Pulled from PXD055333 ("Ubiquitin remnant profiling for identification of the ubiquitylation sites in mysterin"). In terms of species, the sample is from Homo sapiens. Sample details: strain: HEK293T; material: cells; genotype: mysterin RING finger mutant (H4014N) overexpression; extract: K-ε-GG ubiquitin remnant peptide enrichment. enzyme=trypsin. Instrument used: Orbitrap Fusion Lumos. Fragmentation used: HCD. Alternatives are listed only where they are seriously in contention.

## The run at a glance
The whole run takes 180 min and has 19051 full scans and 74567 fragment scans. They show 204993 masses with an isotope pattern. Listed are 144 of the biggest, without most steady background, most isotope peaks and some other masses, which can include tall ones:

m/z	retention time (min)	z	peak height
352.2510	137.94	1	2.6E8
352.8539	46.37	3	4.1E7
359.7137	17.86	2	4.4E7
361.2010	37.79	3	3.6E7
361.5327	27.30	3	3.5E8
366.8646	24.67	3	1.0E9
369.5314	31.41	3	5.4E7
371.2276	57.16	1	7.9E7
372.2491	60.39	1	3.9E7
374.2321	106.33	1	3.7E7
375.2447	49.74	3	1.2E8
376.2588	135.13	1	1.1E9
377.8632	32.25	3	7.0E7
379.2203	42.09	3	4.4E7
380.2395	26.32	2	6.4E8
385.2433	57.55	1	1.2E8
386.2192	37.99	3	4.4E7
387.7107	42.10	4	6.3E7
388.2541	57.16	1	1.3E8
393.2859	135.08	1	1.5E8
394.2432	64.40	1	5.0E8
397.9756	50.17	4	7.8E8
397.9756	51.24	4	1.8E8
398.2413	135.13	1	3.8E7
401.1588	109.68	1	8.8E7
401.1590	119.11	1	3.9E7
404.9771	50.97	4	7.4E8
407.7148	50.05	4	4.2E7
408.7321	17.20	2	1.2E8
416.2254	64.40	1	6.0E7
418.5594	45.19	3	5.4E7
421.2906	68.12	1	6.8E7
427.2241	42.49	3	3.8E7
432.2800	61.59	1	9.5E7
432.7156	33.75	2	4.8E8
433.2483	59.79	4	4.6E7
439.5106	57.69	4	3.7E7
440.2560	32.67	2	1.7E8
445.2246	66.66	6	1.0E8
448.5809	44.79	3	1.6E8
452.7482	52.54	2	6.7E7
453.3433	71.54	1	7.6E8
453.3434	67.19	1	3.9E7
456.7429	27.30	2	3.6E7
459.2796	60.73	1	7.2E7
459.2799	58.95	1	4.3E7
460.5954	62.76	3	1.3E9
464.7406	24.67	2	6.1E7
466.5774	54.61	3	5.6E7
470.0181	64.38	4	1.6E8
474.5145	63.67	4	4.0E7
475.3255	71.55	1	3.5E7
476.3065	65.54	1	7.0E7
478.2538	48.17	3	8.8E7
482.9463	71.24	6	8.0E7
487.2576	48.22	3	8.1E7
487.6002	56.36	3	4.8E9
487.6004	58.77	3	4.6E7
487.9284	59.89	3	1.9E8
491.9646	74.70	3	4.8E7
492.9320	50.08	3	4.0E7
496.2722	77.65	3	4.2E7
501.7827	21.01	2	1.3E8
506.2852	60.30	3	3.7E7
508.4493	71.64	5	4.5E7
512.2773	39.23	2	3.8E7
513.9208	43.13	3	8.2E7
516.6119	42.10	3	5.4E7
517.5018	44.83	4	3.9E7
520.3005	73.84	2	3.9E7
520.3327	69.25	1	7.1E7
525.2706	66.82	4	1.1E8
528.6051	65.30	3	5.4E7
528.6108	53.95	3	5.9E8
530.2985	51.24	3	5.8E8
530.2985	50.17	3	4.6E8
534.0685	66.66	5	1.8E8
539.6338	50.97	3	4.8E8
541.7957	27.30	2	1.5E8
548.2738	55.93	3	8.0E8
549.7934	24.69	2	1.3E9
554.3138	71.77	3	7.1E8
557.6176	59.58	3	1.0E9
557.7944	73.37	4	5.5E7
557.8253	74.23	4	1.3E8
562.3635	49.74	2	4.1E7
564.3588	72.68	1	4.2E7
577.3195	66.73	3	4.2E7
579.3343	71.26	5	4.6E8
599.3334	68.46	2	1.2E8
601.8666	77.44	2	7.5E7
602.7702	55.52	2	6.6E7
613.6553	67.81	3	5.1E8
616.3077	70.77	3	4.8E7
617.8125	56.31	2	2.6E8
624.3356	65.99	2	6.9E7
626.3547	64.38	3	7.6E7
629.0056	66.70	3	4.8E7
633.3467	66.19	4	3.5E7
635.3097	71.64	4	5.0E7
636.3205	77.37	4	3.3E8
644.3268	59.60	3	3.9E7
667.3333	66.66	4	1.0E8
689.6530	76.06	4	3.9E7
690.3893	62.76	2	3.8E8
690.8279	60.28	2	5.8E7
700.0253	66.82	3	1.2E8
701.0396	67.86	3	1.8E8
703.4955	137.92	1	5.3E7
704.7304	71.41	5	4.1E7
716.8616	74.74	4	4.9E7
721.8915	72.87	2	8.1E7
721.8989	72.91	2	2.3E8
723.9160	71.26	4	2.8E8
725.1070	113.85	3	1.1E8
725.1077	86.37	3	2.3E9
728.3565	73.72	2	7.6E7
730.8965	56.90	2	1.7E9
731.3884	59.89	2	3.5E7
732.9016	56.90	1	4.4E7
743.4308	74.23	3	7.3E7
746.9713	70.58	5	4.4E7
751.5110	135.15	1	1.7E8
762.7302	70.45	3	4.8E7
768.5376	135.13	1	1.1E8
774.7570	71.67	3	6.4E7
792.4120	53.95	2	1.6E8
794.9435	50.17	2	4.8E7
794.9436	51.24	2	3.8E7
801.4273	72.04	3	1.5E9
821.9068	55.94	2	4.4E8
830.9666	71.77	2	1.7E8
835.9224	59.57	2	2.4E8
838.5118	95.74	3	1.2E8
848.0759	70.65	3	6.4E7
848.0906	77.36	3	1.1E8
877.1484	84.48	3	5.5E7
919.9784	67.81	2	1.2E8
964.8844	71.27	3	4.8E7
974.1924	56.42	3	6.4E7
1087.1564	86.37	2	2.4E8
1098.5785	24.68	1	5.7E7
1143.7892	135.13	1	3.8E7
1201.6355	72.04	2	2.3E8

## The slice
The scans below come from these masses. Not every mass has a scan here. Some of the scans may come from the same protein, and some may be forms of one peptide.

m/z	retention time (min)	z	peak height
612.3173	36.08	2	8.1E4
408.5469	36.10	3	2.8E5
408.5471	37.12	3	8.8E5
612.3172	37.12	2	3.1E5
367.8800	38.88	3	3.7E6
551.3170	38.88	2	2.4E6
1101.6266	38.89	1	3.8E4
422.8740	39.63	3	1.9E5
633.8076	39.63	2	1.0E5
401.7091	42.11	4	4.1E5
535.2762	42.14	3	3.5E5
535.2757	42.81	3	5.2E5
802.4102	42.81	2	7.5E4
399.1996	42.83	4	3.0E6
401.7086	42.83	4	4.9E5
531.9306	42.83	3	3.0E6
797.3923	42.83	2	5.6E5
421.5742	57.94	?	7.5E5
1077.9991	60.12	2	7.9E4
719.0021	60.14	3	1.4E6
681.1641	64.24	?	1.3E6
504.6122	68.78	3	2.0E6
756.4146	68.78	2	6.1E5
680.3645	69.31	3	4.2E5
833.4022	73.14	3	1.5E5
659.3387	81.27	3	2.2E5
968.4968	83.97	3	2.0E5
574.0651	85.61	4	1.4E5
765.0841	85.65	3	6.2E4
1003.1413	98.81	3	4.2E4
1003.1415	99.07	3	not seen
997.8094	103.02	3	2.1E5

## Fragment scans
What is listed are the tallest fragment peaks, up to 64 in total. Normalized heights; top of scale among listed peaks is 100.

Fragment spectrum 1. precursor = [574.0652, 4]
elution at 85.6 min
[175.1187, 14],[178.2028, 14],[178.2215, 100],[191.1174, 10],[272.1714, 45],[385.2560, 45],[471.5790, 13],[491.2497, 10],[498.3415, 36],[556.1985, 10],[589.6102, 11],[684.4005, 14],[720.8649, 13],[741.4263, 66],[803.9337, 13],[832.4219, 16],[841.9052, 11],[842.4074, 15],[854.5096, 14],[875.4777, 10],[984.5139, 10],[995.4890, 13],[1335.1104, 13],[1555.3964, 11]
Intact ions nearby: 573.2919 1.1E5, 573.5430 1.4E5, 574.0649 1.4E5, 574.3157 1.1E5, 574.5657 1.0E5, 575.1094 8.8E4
Fragment matches: {"y1": 175.1187, "y2": 272.1714, "y3": 385.2560, "y4": 498.3415, "y6": 684.4005, "y7": 741.4263, "y8": 854.5096, "y13^2+": 803.9337}
Leading candidate: LPSFELLHK[GG]EMLGGEIIPR
Estimated confidence: probable, 90%
Protein: DNA damage-binding protein 1 (DDB1, Q16531)

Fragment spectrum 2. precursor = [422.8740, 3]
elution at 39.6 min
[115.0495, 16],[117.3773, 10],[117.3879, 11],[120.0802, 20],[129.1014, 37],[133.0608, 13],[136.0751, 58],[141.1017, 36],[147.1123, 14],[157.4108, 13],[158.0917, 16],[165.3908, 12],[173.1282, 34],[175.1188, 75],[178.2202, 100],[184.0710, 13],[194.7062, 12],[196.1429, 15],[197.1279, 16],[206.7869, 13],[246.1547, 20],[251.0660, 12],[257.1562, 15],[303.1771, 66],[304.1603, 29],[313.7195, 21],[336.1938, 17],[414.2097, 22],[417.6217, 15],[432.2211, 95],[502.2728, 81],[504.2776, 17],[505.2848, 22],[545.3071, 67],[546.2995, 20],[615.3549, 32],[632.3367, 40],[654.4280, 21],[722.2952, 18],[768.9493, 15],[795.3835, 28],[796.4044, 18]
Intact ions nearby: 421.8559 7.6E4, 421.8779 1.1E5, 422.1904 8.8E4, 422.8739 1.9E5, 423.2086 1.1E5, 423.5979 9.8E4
Fragment matches: {"y1": 175.1188, "y2": 303.1771, "y3": 432.2211, "y4": 545.3071, "y5": 632.3367, "y1-NH3": 158.0917, "y3-H2O": 414.2097, "immonium Y": 136.0751}
Leading candidate: DGGK[GG]YSLEQR
Estimated confidence: secure, 99%
Protein: NCK-interacting protein with SH3 domain (NCKIPSD, Q9NZQ3)

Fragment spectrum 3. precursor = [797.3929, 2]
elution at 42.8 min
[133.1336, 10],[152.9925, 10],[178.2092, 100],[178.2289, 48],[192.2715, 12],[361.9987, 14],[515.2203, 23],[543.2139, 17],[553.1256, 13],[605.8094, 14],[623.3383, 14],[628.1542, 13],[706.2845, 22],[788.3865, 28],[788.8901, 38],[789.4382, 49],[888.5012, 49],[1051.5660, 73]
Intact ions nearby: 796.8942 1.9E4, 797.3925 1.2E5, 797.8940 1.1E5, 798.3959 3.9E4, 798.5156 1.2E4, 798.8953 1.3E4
Fragment matches: {"y5": 789.4382, "y6": 888.5012, "y7": 1051.5660, "y9^2+": 623.3383, "b6": 543.2139, "b7": 706.2845, "a6": 515.2203, "precursor-H2O^2+": 788.3865, "precursor-NH3^2+": 788.8901}
Leading candidate: SSSSGHYVSWVK[GG]R
Estimated confidence: probable, 90%
Protein: Ubiquitin carboxyl-terminal hydrolase 14 (USP14, P54578)

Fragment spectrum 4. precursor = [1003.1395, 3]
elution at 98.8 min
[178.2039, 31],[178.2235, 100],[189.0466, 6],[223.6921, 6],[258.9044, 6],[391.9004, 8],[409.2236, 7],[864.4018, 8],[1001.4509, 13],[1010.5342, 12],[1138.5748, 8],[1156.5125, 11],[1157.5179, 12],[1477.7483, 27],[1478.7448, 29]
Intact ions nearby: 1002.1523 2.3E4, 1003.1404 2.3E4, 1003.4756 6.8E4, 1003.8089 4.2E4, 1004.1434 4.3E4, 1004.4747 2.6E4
Fragment matches: {"y3": 409.2236, "y7": 1010.5342, "y8": 1138.5748, "y11": 1477.7483, "b7": 864.4018, "b9": 1156.5125, "b9 isotope": 1157.5179, "y11 isotope": 1478.7448}
Leading candidate: FPLM[Oxidation]LDMYELC[Carbamidomethyl]TPELQEK[GG]MVSFR
Estimated confidence: outside chance, 30%
Alternative assignments: FPLMLDM[Oxidation]YELC[Carbamidomethyl]TPELQEK[GG]MVSFR [outside chance, 30%]; something else [uncertain, 40%]
The peaks do not settle the modification site.
Protein: Ubiquitin carboxyl-terminal hydrolase 14 (USP14, P54578), if the peptide is right

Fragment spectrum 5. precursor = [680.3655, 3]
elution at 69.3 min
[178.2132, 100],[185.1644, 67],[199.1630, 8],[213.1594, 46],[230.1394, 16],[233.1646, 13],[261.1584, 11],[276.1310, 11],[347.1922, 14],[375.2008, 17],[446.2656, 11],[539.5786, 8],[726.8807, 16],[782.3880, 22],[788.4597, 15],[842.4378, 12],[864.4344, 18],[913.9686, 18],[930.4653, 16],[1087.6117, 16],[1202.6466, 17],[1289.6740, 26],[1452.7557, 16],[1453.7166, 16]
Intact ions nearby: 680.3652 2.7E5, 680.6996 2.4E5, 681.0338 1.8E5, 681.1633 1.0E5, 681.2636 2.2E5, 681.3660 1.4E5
Fragment matches: {"y3": 347.1922, "y4": 446.2656, "y7": 788.4597, "y9": 1087.6117, "y10": 1202.6466, "y11": 1289.6740, "y12": 1452.7557, "y12^2+": 726.8807, "y14^2+": 864.4344, "y15^2+": 913.9686, "b2": 213.1594, "y13-NH3^2+": 782.3880, "a2": 185.1644, "VFQ internal": 375.2008}
Leading candidate: IVVFQYSDGK[GG]LQTVAEK
Estimated confidence: secure, 99%
Protein: DNA damage-binding protein 1 (DDB1, Q16531)

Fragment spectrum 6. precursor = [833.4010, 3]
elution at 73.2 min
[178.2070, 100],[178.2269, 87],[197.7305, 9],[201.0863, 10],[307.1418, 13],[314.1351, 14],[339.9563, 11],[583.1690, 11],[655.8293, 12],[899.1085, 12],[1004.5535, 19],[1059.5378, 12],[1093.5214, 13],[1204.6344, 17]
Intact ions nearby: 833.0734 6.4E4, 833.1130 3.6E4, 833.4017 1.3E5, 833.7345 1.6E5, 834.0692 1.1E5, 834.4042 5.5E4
Fragment matches: {"y2": 307.1418, "y7": 1004.5535, "y9": 1204.6344, "b3": 314.1351}
Leading candidate: SPELQEEFGYNAETQK[GG]LLC[Carbamidomethyl]K
Estimated confidence: uncertain, 60%
Alternative assignments: something else [uncertain, 40%]
Protein: Arfaptin-2 (ARFIP2, P53365), if the peptide is right

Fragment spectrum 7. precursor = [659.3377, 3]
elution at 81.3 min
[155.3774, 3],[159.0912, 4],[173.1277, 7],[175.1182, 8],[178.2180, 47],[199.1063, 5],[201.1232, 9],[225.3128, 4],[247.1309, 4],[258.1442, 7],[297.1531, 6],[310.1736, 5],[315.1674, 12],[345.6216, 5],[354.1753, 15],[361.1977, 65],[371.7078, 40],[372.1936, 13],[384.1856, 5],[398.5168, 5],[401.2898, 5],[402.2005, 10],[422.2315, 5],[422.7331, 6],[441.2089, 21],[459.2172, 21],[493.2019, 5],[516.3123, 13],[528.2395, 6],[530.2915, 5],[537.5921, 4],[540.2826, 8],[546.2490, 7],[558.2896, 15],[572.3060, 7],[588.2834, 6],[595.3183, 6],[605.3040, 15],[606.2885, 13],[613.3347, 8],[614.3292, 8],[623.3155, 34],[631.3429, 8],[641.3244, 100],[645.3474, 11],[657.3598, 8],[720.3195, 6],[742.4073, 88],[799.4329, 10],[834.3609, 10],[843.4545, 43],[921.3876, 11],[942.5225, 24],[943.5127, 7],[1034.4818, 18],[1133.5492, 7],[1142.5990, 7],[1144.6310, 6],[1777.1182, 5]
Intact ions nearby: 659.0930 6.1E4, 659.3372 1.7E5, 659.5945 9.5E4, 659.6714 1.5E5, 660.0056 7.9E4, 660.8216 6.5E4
Fragment matches: {"y1": 175.1182, "y3": 401.2898, "y4": 516.3123, "y6": 742.4073, "y6^2+": 371.7078, "y7": 843.4545, "y7^2+": 422.2315, "y8": 942.5225, "b6": 834.3609, "b7": 921.3876, "b8": 1034.4818, "b9": 1133.5492, "y7^2+ isotope": 422.7331}
Leading candidate: FDDDK[GG]VSIVTPEDILR
Estimated confidence: secure, 99%
Protein: Ubiquitin carboxyl-terminal hydrolase 14 (USP14, P54578)

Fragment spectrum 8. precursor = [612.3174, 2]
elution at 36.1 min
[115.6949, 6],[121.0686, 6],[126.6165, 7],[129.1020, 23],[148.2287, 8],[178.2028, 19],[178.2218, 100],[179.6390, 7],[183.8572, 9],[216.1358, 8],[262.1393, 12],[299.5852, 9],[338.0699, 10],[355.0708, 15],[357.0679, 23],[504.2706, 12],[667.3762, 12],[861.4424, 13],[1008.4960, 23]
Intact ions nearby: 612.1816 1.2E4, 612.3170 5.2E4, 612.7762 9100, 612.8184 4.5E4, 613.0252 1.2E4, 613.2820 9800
Fragment matches: {"y2": 262.1393, "y4": 504.2706, "y6": 861.4424, "y7": 1008.4960, "b2": 216.1358, "y1-H2O": 129.1020}
Leading candidate: SKFK[GG]DLEDK
Estimated confidence: secure, 99%
Protein: Ubiquitin carboxyl-terminal hydrolase 14 (USP14, P54578)

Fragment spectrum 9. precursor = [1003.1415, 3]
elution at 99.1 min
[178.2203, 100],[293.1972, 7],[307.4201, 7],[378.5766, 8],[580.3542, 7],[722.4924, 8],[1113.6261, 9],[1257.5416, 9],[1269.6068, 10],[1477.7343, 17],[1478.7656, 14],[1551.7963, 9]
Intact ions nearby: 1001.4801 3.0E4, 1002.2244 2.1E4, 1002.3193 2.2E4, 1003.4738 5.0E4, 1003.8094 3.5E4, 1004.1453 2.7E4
Fragment matches: {"y11": 1477.7343, "b10": 1269.6068}
Leading candidate: FPLM[Oxidation]LDMYELC[Carbamidomethyl]TPELQEK[GG]MVSFR
Estimated confidence: outside chance, 30%
Alternative assignments: FPLMLDM[Oxidation]YELC[Carbamidomethyl]TPELQEK[GG]MVSFR [outside chance, 30%]; something else [uncertain, 40%]
The peaks do not settle the modification site.
Protein: Ubiquitin carboxyl-terminal hydrolase 14 (USP14, P54578), if the peptide is right

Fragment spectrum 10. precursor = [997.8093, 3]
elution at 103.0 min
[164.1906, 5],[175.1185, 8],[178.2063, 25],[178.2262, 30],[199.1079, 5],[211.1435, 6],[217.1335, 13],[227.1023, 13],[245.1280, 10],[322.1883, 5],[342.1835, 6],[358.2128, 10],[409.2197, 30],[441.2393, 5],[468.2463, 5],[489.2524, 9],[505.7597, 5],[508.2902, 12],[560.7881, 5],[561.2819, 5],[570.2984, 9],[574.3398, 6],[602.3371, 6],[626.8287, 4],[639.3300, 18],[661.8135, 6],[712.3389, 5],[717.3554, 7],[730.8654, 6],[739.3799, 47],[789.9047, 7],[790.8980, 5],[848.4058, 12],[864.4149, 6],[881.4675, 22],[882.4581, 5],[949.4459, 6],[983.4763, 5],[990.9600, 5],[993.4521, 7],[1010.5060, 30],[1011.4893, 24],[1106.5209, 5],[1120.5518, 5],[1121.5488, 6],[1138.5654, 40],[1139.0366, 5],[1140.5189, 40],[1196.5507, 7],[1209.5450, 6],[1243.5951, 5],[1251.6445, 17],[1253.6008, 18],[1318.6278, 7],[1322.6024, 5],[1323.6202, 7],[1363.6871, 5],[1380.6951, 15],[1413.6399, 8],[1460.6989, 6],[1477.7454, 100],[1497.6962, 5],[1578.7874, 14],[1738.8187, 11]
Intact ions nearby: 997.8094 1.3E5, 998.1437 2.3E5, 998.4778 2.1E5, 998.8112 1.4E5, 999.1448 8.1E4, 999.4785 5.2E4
Fragment matches: {"y1": 175.1185, "y2": 322.1883, "y3": 409.2197, "y4": 508.2902, "y5": 639.3300, "y6": 881.4675, "y6^2+": 441.2393, "y7": 1010.5060, "y7^2+": 505.7597, "y8": 1138.5654, "y9": 1251.6445, "y10": 1380.6951, "y11": 1477.7454, "y11^2+": 739.3799, "y12": 1578.7874, "y12^2+": 789.9047, "y13": 1738.8187, "b2": 245.1280, "b3": 358.2128, "b4": 489.2524, "b5": 602.3371, "b6": 717.3554, "b7": 848.4058, "b9": 1140.5189, "b10": 1253.6008, "b11": 1413.6399, "y8-H2O": 1120.5518, "y8-NH3": 1121.5488, "y8-H2O^2+": 560.7881, "y8-NH3^2+": 561.2819, "y10-NH3": 1363.6871, "y11-NH3": 1460.6989, "y11-NH3^2+": 730.8654, "y19-NH3^2+": 1243.5951, "b8-H2O": 993.4521, "a2": 217.1335, "a5": 574.3398, "TP internal": 199.1079, "PL internal": 211.1435, "PE internal": 227.1023, "PLM internal": 342.1835, "PELQ internal": 468.2463, "PLMLD internal": 570.2984}
Leading candidate: FPLMLDMYELC[Carbamidomethyl]TPELQEK[GG]MVSFR
Estimated confidence: secure, 99%
Protein: Ubiquitin carboxyl-terminal hydrolase 14 (USP14, P54578)

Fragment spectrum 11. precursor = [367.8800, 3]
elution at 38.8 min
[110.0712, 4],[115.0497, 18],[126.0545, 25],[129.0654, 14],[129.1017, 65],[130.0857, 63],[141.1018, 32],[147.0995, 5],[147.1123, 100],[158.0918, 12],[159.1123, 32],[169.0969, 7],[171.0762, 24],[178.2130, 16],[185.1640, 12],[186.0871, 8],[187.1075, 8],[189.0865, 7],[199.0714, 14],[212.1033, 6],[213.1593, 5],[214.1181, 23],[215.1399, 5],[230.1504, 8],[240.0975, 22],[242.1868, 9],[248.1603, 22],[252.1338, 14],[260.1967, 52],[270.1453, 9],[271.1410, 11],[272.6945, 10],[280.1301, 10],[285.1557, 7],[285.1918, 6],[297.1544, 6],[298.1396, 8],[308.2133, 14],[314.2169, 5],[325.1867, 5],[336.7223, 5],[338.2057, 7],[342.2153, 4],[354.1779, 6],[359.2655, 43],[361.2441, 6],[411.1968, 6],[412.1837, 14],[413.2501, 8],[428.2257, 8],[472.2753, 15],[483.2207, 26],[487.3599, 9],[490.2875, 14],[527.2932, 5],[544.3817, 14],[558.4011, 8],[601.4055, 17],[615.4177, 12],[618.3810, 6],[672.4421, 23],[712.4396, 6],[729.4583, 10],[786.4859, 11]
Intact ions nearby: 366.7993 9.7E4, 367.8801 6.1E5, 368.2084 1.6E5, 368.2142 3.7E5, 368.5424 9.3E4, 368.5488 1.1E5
Fragment matches: {"y1": 147.1123, "y2": 260.1967, "y3": 359.2655, "y4": 601.4055, "y5": 672.4421, "y5^2+": 336.7223, "y6": 786.4859, "y1-H2O": 129.1017, "y1-NH3": 130.0857, "y2-H2O": 242.1868, "b2-H2O": 199.0714, "b3-H2O": 298.1396, "b4-H2O": 412.1837, "b5-H2O": 483.2207, "a2": 189.0865, "VNA internal": 285.1557, "AK[GG]V internal": 413.2501, "NAK[GG] internal": 428.2257, "VNAK[GG] internal": 527.2932}
Leading candidate: ESVNAK[GG]VLK
Estimated confidence: secure, 99%
Protein: Ubiquitin carboxyl-terminal hydrolase 14 (USP14, P54578)

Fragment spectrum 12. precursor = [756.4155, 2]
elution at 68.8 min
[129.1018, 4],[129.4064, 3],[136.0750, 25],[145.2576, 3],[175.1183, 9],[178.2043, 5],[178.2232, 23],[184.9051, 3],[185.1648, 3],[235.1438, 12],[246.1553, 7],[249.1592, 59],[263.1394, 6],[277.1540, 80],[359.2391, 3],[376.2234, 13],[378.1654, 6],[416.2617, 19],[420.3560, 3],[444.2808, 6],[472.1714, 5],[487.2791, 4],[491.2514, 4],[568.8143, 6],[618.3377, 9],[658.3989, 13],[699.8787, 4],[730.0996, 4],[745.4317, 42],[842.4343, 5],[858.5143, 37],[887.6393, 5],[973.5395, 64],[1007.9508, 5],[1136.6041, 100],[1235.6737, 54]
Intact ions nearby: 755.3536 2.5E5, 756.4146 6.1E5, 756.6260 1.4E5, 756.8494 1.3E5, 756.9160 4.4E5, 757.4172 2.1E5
Fragment matches: {"y1": 175.1183, "y2": 246.1553, "y3": 359.2391, "y4": 416.2617, "y5": 658.3989, "y6": 745.4317, "y7": 858.5143, "y8": 973.5395, "y8^2+": 487.2791, "y9": 1136.6041, "y10": 1235.6737, "y10^2+": 618.3377, "y11^2+": 699.8787, "b2": 277.1540, "b3": 376.2234, "a2": 249.1592, "YV-CO internal": 235.1438, "YV internal": 263.1394, "VYD internal": 378.1654, "VYDL internal": 491.2514, "immonium Y": 136.0750}
Leading candidate: LYVYDLSK[GG]GLAR
Estimated confidence: secure, 99%
Protein: Desumoylating isopeptidase 1 (DESI1, Q6ICB0)

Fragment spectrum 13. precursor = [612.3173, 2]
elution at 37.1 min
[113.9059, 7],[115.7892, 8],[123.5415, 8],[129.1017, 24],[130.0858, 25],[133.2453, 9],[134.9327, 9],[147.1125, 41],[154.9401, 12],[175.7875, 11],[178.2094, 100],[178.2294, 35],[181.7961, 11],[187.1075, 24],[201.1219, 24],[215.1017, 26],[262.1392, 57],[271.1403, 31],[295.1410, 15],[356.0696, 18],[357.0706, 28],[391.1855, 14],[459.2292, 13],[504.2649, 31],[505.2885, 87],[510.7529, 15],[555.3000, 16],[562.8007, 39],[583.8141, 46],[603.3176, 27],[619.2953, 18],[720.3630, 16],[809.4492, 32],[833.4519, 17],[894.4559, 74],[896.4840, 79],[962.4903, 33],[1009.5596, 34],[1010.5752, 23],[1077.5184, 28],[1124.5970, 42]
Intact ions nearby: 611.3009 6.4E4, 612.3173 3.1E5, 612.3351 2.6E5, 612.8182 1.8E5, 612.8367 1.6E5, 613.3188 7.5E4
Fragment matches: {"y1": 147.1125, "y2": 262.1392, "y3": 391.1855, "y4": 504.2649, "y5": 619.2953, "y7": 894.4559, "b5": 720.3630, "b6": 833.4519, "b7": 962.4903, "b8": 1077.5184, "y1-H2O": 129.1017, "y1-NH3": 130.0858, "b3-H2O": 459.2292}
Leading candidate: SK[GG]FKDLEDK
Estimated confidence: secure, 99%
Protein: Ubiquitin carboxyl-terminal hydrolase 14 (USP14, P54578)

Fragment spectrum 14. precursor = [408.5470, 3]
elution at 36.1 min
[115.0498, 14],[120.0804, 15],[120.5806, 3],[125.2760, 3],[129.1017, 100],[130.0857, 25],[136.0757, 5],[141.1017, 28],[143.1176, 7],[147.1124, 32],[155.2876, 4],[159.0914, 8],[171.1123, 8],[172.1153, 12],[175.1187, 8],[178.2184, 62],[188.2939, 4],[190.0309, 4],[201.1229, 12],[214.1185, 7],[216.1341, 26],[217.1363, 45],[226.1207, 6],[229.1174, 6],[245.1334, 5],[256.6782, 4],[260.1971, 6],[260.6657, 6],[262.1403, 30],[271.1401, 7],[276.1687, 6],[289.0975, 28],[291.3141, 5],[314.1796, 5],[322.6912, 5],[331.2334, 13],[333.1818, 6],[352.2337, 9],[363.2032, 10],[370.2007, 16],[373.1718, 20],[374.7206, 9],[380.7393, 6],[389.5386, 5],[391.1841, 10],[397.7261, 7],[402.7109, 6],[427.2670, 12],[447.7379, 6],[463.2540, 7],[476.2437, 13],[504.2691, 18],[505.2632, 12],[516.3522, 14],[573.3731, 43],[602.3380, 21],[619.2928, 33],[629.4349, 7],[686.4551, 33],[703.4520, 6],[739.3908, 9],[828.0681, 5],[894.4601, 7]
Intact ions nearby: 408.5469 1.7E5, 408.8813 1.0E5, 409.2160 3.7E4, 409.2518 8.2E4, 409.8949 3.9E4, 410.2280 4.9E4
Same neutral mass as scan 13, at another charge. A modification may sit on another residue here, which would move the fragments between the two sites. The peaks in common include scan 13's y1, y2, y3, y4 and y5.
Fragment matches: {"y1": 147.1124, "y2": 262.1403, "y3": 391.1841, "y4": 504.2691, "y5": 619.2928, "b2": 216.1341, "b3": 363.2032, "y1-H2O": 129.1017, "y1-NH3": 130.0857, "y3-H2O": 373.1718, "immonium F": 120.0804}
Leading candidate: SKFK[GG]DLEDK
Estimated confidence: probable, 90%
Alternative assignments: SK[GG]FKDLEDK [outside chance, 10%]
The peaks do not settle the modification site.
Protein: Ubiquitin carboxyl-terminal hydrolase 14 (USP14, P54578)

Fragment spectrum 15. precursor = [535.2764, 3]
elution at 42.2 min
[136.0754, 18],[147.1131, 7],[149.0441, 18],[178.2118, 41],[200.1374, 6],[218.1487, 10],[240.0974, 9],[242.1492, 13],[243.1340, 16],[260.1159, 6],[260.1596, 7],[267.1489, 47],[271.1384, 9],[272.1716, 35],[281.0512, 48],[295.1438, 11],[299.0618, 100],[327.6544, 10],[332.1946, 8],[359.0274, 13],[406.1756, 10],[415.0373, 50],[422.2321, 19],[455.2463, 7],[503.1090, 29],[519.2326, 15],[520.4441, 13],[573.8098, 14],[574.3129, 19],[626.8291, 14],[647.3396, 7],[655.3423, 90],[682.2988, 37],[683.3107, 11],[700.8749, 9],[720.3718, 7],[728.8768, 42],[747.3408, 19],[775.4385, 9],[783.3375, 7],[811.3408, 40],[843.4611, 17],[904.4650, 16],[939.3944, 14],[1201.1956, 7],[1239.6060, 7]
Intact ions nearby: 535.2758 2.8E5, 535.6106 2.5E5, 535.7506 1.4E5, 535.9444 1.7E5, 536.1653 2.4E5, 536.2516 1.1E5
Fragment matches: {"y1": 147.1131, "y2": 218.1487, "y3": 332.1946, "y6": 647.3396, "y7": 775.4385, "y8": 904.4650, "y9^2+": 573.8098, "y10^2+": 655.3423, "y11^2+": 728.8768, "b2": 295.1438, "y11-NH3^2+": 720.3718, "b4-NH3": 683.3107, "a2": 267.1489, "immonium Y": 136.0754, "y9^2+ isotope": 574.3129}
Leading candidate: FFYK[GG]EKESVNAK
Estimated confidence: secure, 98%
Protein: Ubiquitin carboxyl-terminal hydrolase 14 (USP14, P54578)

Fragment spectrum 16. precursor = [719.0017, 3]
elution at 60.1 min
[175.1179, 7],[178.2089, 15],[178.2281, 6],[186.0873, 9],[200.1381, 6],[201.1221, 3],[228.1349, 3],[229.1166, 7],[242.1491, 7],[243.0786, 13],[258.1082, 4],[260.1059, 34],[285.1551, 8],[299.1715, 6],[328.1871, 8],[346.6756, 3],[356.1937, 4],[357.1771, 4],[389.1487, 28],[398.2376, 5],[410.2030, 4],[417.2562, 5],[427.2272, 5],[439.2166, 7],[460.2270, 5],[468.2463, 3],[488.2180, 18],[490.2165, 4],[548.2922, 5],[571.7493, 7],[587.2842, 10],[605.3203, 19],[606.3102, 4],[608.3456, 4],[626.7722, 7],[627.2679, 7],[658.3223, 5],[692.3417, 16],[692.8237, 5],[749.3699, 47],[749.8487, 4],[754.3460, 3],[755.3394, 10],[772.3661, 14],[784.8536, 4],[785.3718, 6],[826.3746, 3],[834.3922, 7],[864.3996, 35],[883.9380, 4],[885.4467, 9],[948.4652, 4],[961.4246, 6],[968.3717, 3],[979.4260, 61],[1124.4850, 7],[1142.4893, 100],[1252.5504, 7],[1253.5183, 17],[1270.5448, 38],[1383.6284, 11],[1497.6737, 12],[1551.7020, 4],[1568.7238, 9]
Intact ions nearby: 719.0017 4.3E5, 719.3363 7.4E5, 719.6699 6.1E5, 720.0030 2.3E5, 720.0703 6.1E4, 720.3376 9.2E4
Fragment matches: {"y1": 175.1179, "y2": 417.2562, "y3": 548.2922, "y4": 605.3203, "y5": 692.3417, "y5^2+": 346.6756, "y6": 749.3699, "y7": 864.3996, "y8": 979.4260, "y8^2+": 490.2165, "y9": 1142.4893, "y9^2+": 571.7493, "y10": 1270.5448, "y11": 1383.6284, "y12": 1497.6737, "y13": 1568.7238, "y13^2+": 784.8536, "y14^2+": 834.3922, "y15^2+": 883.9380, "b2": 260.1059, "b3": 389.1487, "b4": 488.2180, "b5": 587.2842, "b6": 658.3223, "b7": 772.3661, "b8": 885.4467, "y8-H2O": 961.4246, "y9-H2O": 1124.4850, "y10-H2O": 1252.5504, "y10-NH3": 1253.5183, "y10-H2O^2+": 626.7722, "y10-NH3^2+": 627.2679, "y13-NH3": 1551.7020, "b2-NH3": 243.0786, "b7-H2O": 754.3460, "b7-NH3": 755.3394, "AN internal": 186.0873, "NL-CO internal": 200.1381, "EV-CO internal": 201.1221, "NL internal": 228.1349, "EV internal": 229.1166, "LQ internal": 242.1491, "QE internal": 258.1082, "VAN internal": 285.1551, "ANL internal": 299.1715, "EVV internal": 328.1871, "NLQ internal": 356.1937, "QEV internal": 357.1771, "VANL internal": 398.2376, "ANLQ internal": 427.2272}
Leading candidate: MQEVVANLQYDDGSGMK[GG]R
Estimated confidence: secure, 99%
Protein: DNA damage-binding protein 1 (DDB1, Q16531)

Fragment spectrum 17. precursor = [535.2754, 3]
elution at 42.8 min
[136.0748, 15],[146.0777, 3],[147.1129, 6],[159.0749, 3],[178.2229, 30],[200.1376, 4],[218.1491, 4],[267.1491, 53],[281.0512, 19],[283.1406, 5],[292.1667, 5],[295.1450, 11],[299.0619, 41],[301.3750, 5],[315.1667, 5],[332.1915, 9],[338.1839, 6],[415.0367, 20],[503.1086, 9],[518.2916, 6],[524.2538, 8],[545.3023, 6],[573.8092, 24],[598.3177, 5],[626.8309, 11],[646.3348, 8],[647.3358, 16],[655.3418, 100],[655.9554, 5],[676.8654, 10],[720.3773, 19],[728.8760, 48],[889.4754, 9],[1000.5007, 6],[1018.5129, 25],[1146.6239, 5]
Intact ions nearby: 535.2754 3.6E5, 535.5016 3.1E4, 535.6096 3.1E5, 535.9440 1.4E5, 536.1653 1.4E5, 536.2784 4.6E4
The same precursor as scan 15. A modification may sit on another residue here, which would move the fragments between the two sites. Recurring here: that scan's b2, y1, y2, y3, y6, y9^2+, y10^2+ and y11^2+.
Fragment matches: {"y1": 147.1129, "y2": 218.1491, "y3": 332.1915, "y5": 518.2916, "y6": 647.3358, "y7": 889.4754, "y8": 1018.5129, "y9": 1146.6239, "y9^2+": 573.8092, "y10^2+": 655.3418, "y11^2+": 728.8760, "b2": 295.1450, "y2-H2O": 200.1376, "y3-NH3": 315.1667, "y8-H2O": 1000.5007, "y10-H2O^2+": 646.3348, "a2": 267.1491, "YK internal": 292.1667, "immonium Y": 136.0748}
Leading candidate: FFYKEK[GG]ESVNAK
Estimated confidence: secure, 99%
Protein: Ubiquitin carboxyl-terminal hydrolase 14 (USP14, P54578)

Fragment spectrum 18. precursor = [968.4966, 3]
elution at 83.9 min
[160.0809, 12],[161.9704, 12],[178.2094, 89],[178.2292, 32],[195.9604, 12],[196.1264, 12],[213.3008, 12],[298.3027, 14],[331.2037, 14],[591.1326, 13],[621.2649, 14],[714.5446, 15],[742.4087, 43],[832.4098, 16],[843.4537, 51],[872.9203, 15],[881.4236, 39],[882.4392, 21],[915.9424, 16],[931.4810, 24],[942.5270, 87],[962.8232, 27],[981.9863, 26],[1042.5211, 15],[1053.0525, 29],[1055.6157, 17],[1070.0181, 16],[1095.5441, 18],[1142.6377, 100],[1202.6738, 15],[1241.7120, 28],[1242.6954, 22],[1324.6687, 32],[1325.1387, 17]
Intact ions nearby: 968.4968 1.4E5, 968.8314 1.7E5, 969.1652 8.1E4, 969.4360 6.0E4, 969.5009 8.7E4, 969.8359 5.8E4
Compared with scan 7, the neutral mass is about 927.48 Da heavier. Recurring here: scan 7's y6, y7 and y8.
Fragment matches: {"y6": 742.4087, "y7": 843.4537, "y8": 942.5270, "y9": 1055.6157, "y10": 1142.6377, "y11": 1241.7120, "y16^2+": 931.4810, "b7": 1042.5211, "b13^2+": 881.4236, "b13-NH3^2+": 872.9203, "b14-H2O^2+": 915.9424, "precursor-NH3^3+": 962.8232}
Leading candidate: KQDEWIK[GG]FDDDKVSIVTPEDILR
Estimated confidence: uncertain, 60%
Alternative assignments: K[GG]QDEWIKFDDDKVSIVTPEDILR [outside chance, 25%]; something else [outside chance, 15%]
The peaks do not settle the modification site.
Protein: Ubiquitin carboxyl-terminal hydrolase 14 (USP14, P54578)

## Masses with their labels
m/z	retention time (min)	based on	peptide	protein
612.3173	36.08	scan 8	SKFK[GG]DLEDK	USP14
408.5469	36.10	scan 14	SKFK[GG]DLEDK (site uncertain)	USP14
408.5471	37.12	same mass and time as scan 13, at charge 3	SK[GG]FKDLEDK	USP14
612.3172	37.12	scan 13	SK[GG]FKDLEDK	USP14
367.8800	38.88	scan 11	ESVNAK[GG]VLK	USP14
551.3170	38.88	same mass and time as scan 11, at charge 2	ESVNAK[GG]VLK	USP14
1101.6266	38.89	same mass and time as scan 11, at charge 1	ESVNAK[GG]VLK	USP14
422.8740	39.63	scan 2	DGGK[GG]YSLEQR	NCKIPSD
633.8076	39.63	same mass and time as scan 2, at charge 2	DGGK[GG]YSLEQR	NCKIPSD
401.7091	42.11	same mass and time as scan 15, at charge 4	FFYK[GG]EKESVNAK	USP14
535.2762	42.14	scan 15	FFYK[GG]EKESVNAK	USP14
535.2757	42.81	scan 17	FFYKEK[GG]ESVNAK	USP14
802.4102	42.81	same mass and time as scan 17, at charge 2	FFYKEK[GG]ESVNAK	USP14
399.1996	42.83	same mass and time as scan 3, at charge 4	SSSSGHYVSWVK[GG]R	USP14
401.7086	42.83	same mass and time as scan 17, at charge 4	FFYKEK[GG]ESVNAK	USP14
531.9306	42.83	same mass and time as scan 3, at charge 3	SSSSGHYVSWVK[GG]R	USP14
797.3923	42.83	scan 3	SSSSGHYVSWVK[GG]R	USP14
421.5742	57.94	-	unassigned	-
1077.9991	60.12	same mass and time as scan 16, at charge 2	MQEVVANLQYDDGSGMK[GG]R	DDB1
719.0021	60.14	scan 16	MQEVVANLQYDDGSGMK[GG]R	DDB1
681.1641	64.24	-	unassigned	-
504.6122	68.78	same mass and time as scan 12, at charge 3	LYVYDLSK[GG]GLAR	DESI1
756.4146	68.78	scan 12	LYVYDLSK[GG]GLAR	DESI1
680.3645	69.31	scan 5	IVVFQYSDGK[GG]LQTVAEK	DDB1
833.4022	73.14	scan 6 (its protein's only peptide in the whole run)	SPELQEEFGYNAETQK[GG]LLC[Carbamidomethyl]K (uncertain)	ARFIP2, if the peptide is right (rests on one peptide)
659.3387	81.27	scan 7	FDDDK[GG]VSIVTPEDILR	USP14
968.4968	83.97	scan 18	KQDEWIK[GG]FDDDKVSIVTPEDILR (site uncertain)	USP14
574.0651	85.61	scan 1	LPSFELLHK[GG]EMLGGEIIPR	DDB1
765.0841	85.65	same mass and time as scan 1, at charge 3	LPSFELLHK[GG]EMLGGEIIPR	DDB1
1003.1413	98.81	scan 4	FPLM[Oxidation]LDMYELC[Carbamidomethyl]TPELQEK[GG]MVSFR (only a guess)	USP14, if the peptide is right
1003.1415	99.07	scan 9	FPLM[Oxidation]LDMYELC[Carbamidomethyl]TPELQEK[GG]MVSFR (only a guess)	USP14, if the peptide is right
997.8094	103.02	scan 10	FPLMLDMYELC[Carbamidomethyl]TPELQEK[GG]MVSFR	USP14

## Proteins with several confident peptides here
- Scans 1, 5 and 16: 3 peptides of DNA damage-binding protein 1 (DDB1, Q16531). These scans cover residues 571-589, 848-864 and 1105-1122 of its 1140 residues.
- Scans 3, 7, 8, 10, 11, 13, 14, 15, 17 and 18: 7 peptides of Ubiquitin carboxyl-terminal hydrolase 14 (USP14, P54578). These scans cover residues 331-345, 349-380 and 430-465 of its 494 residues. Scans 4 and 9 may belong here too.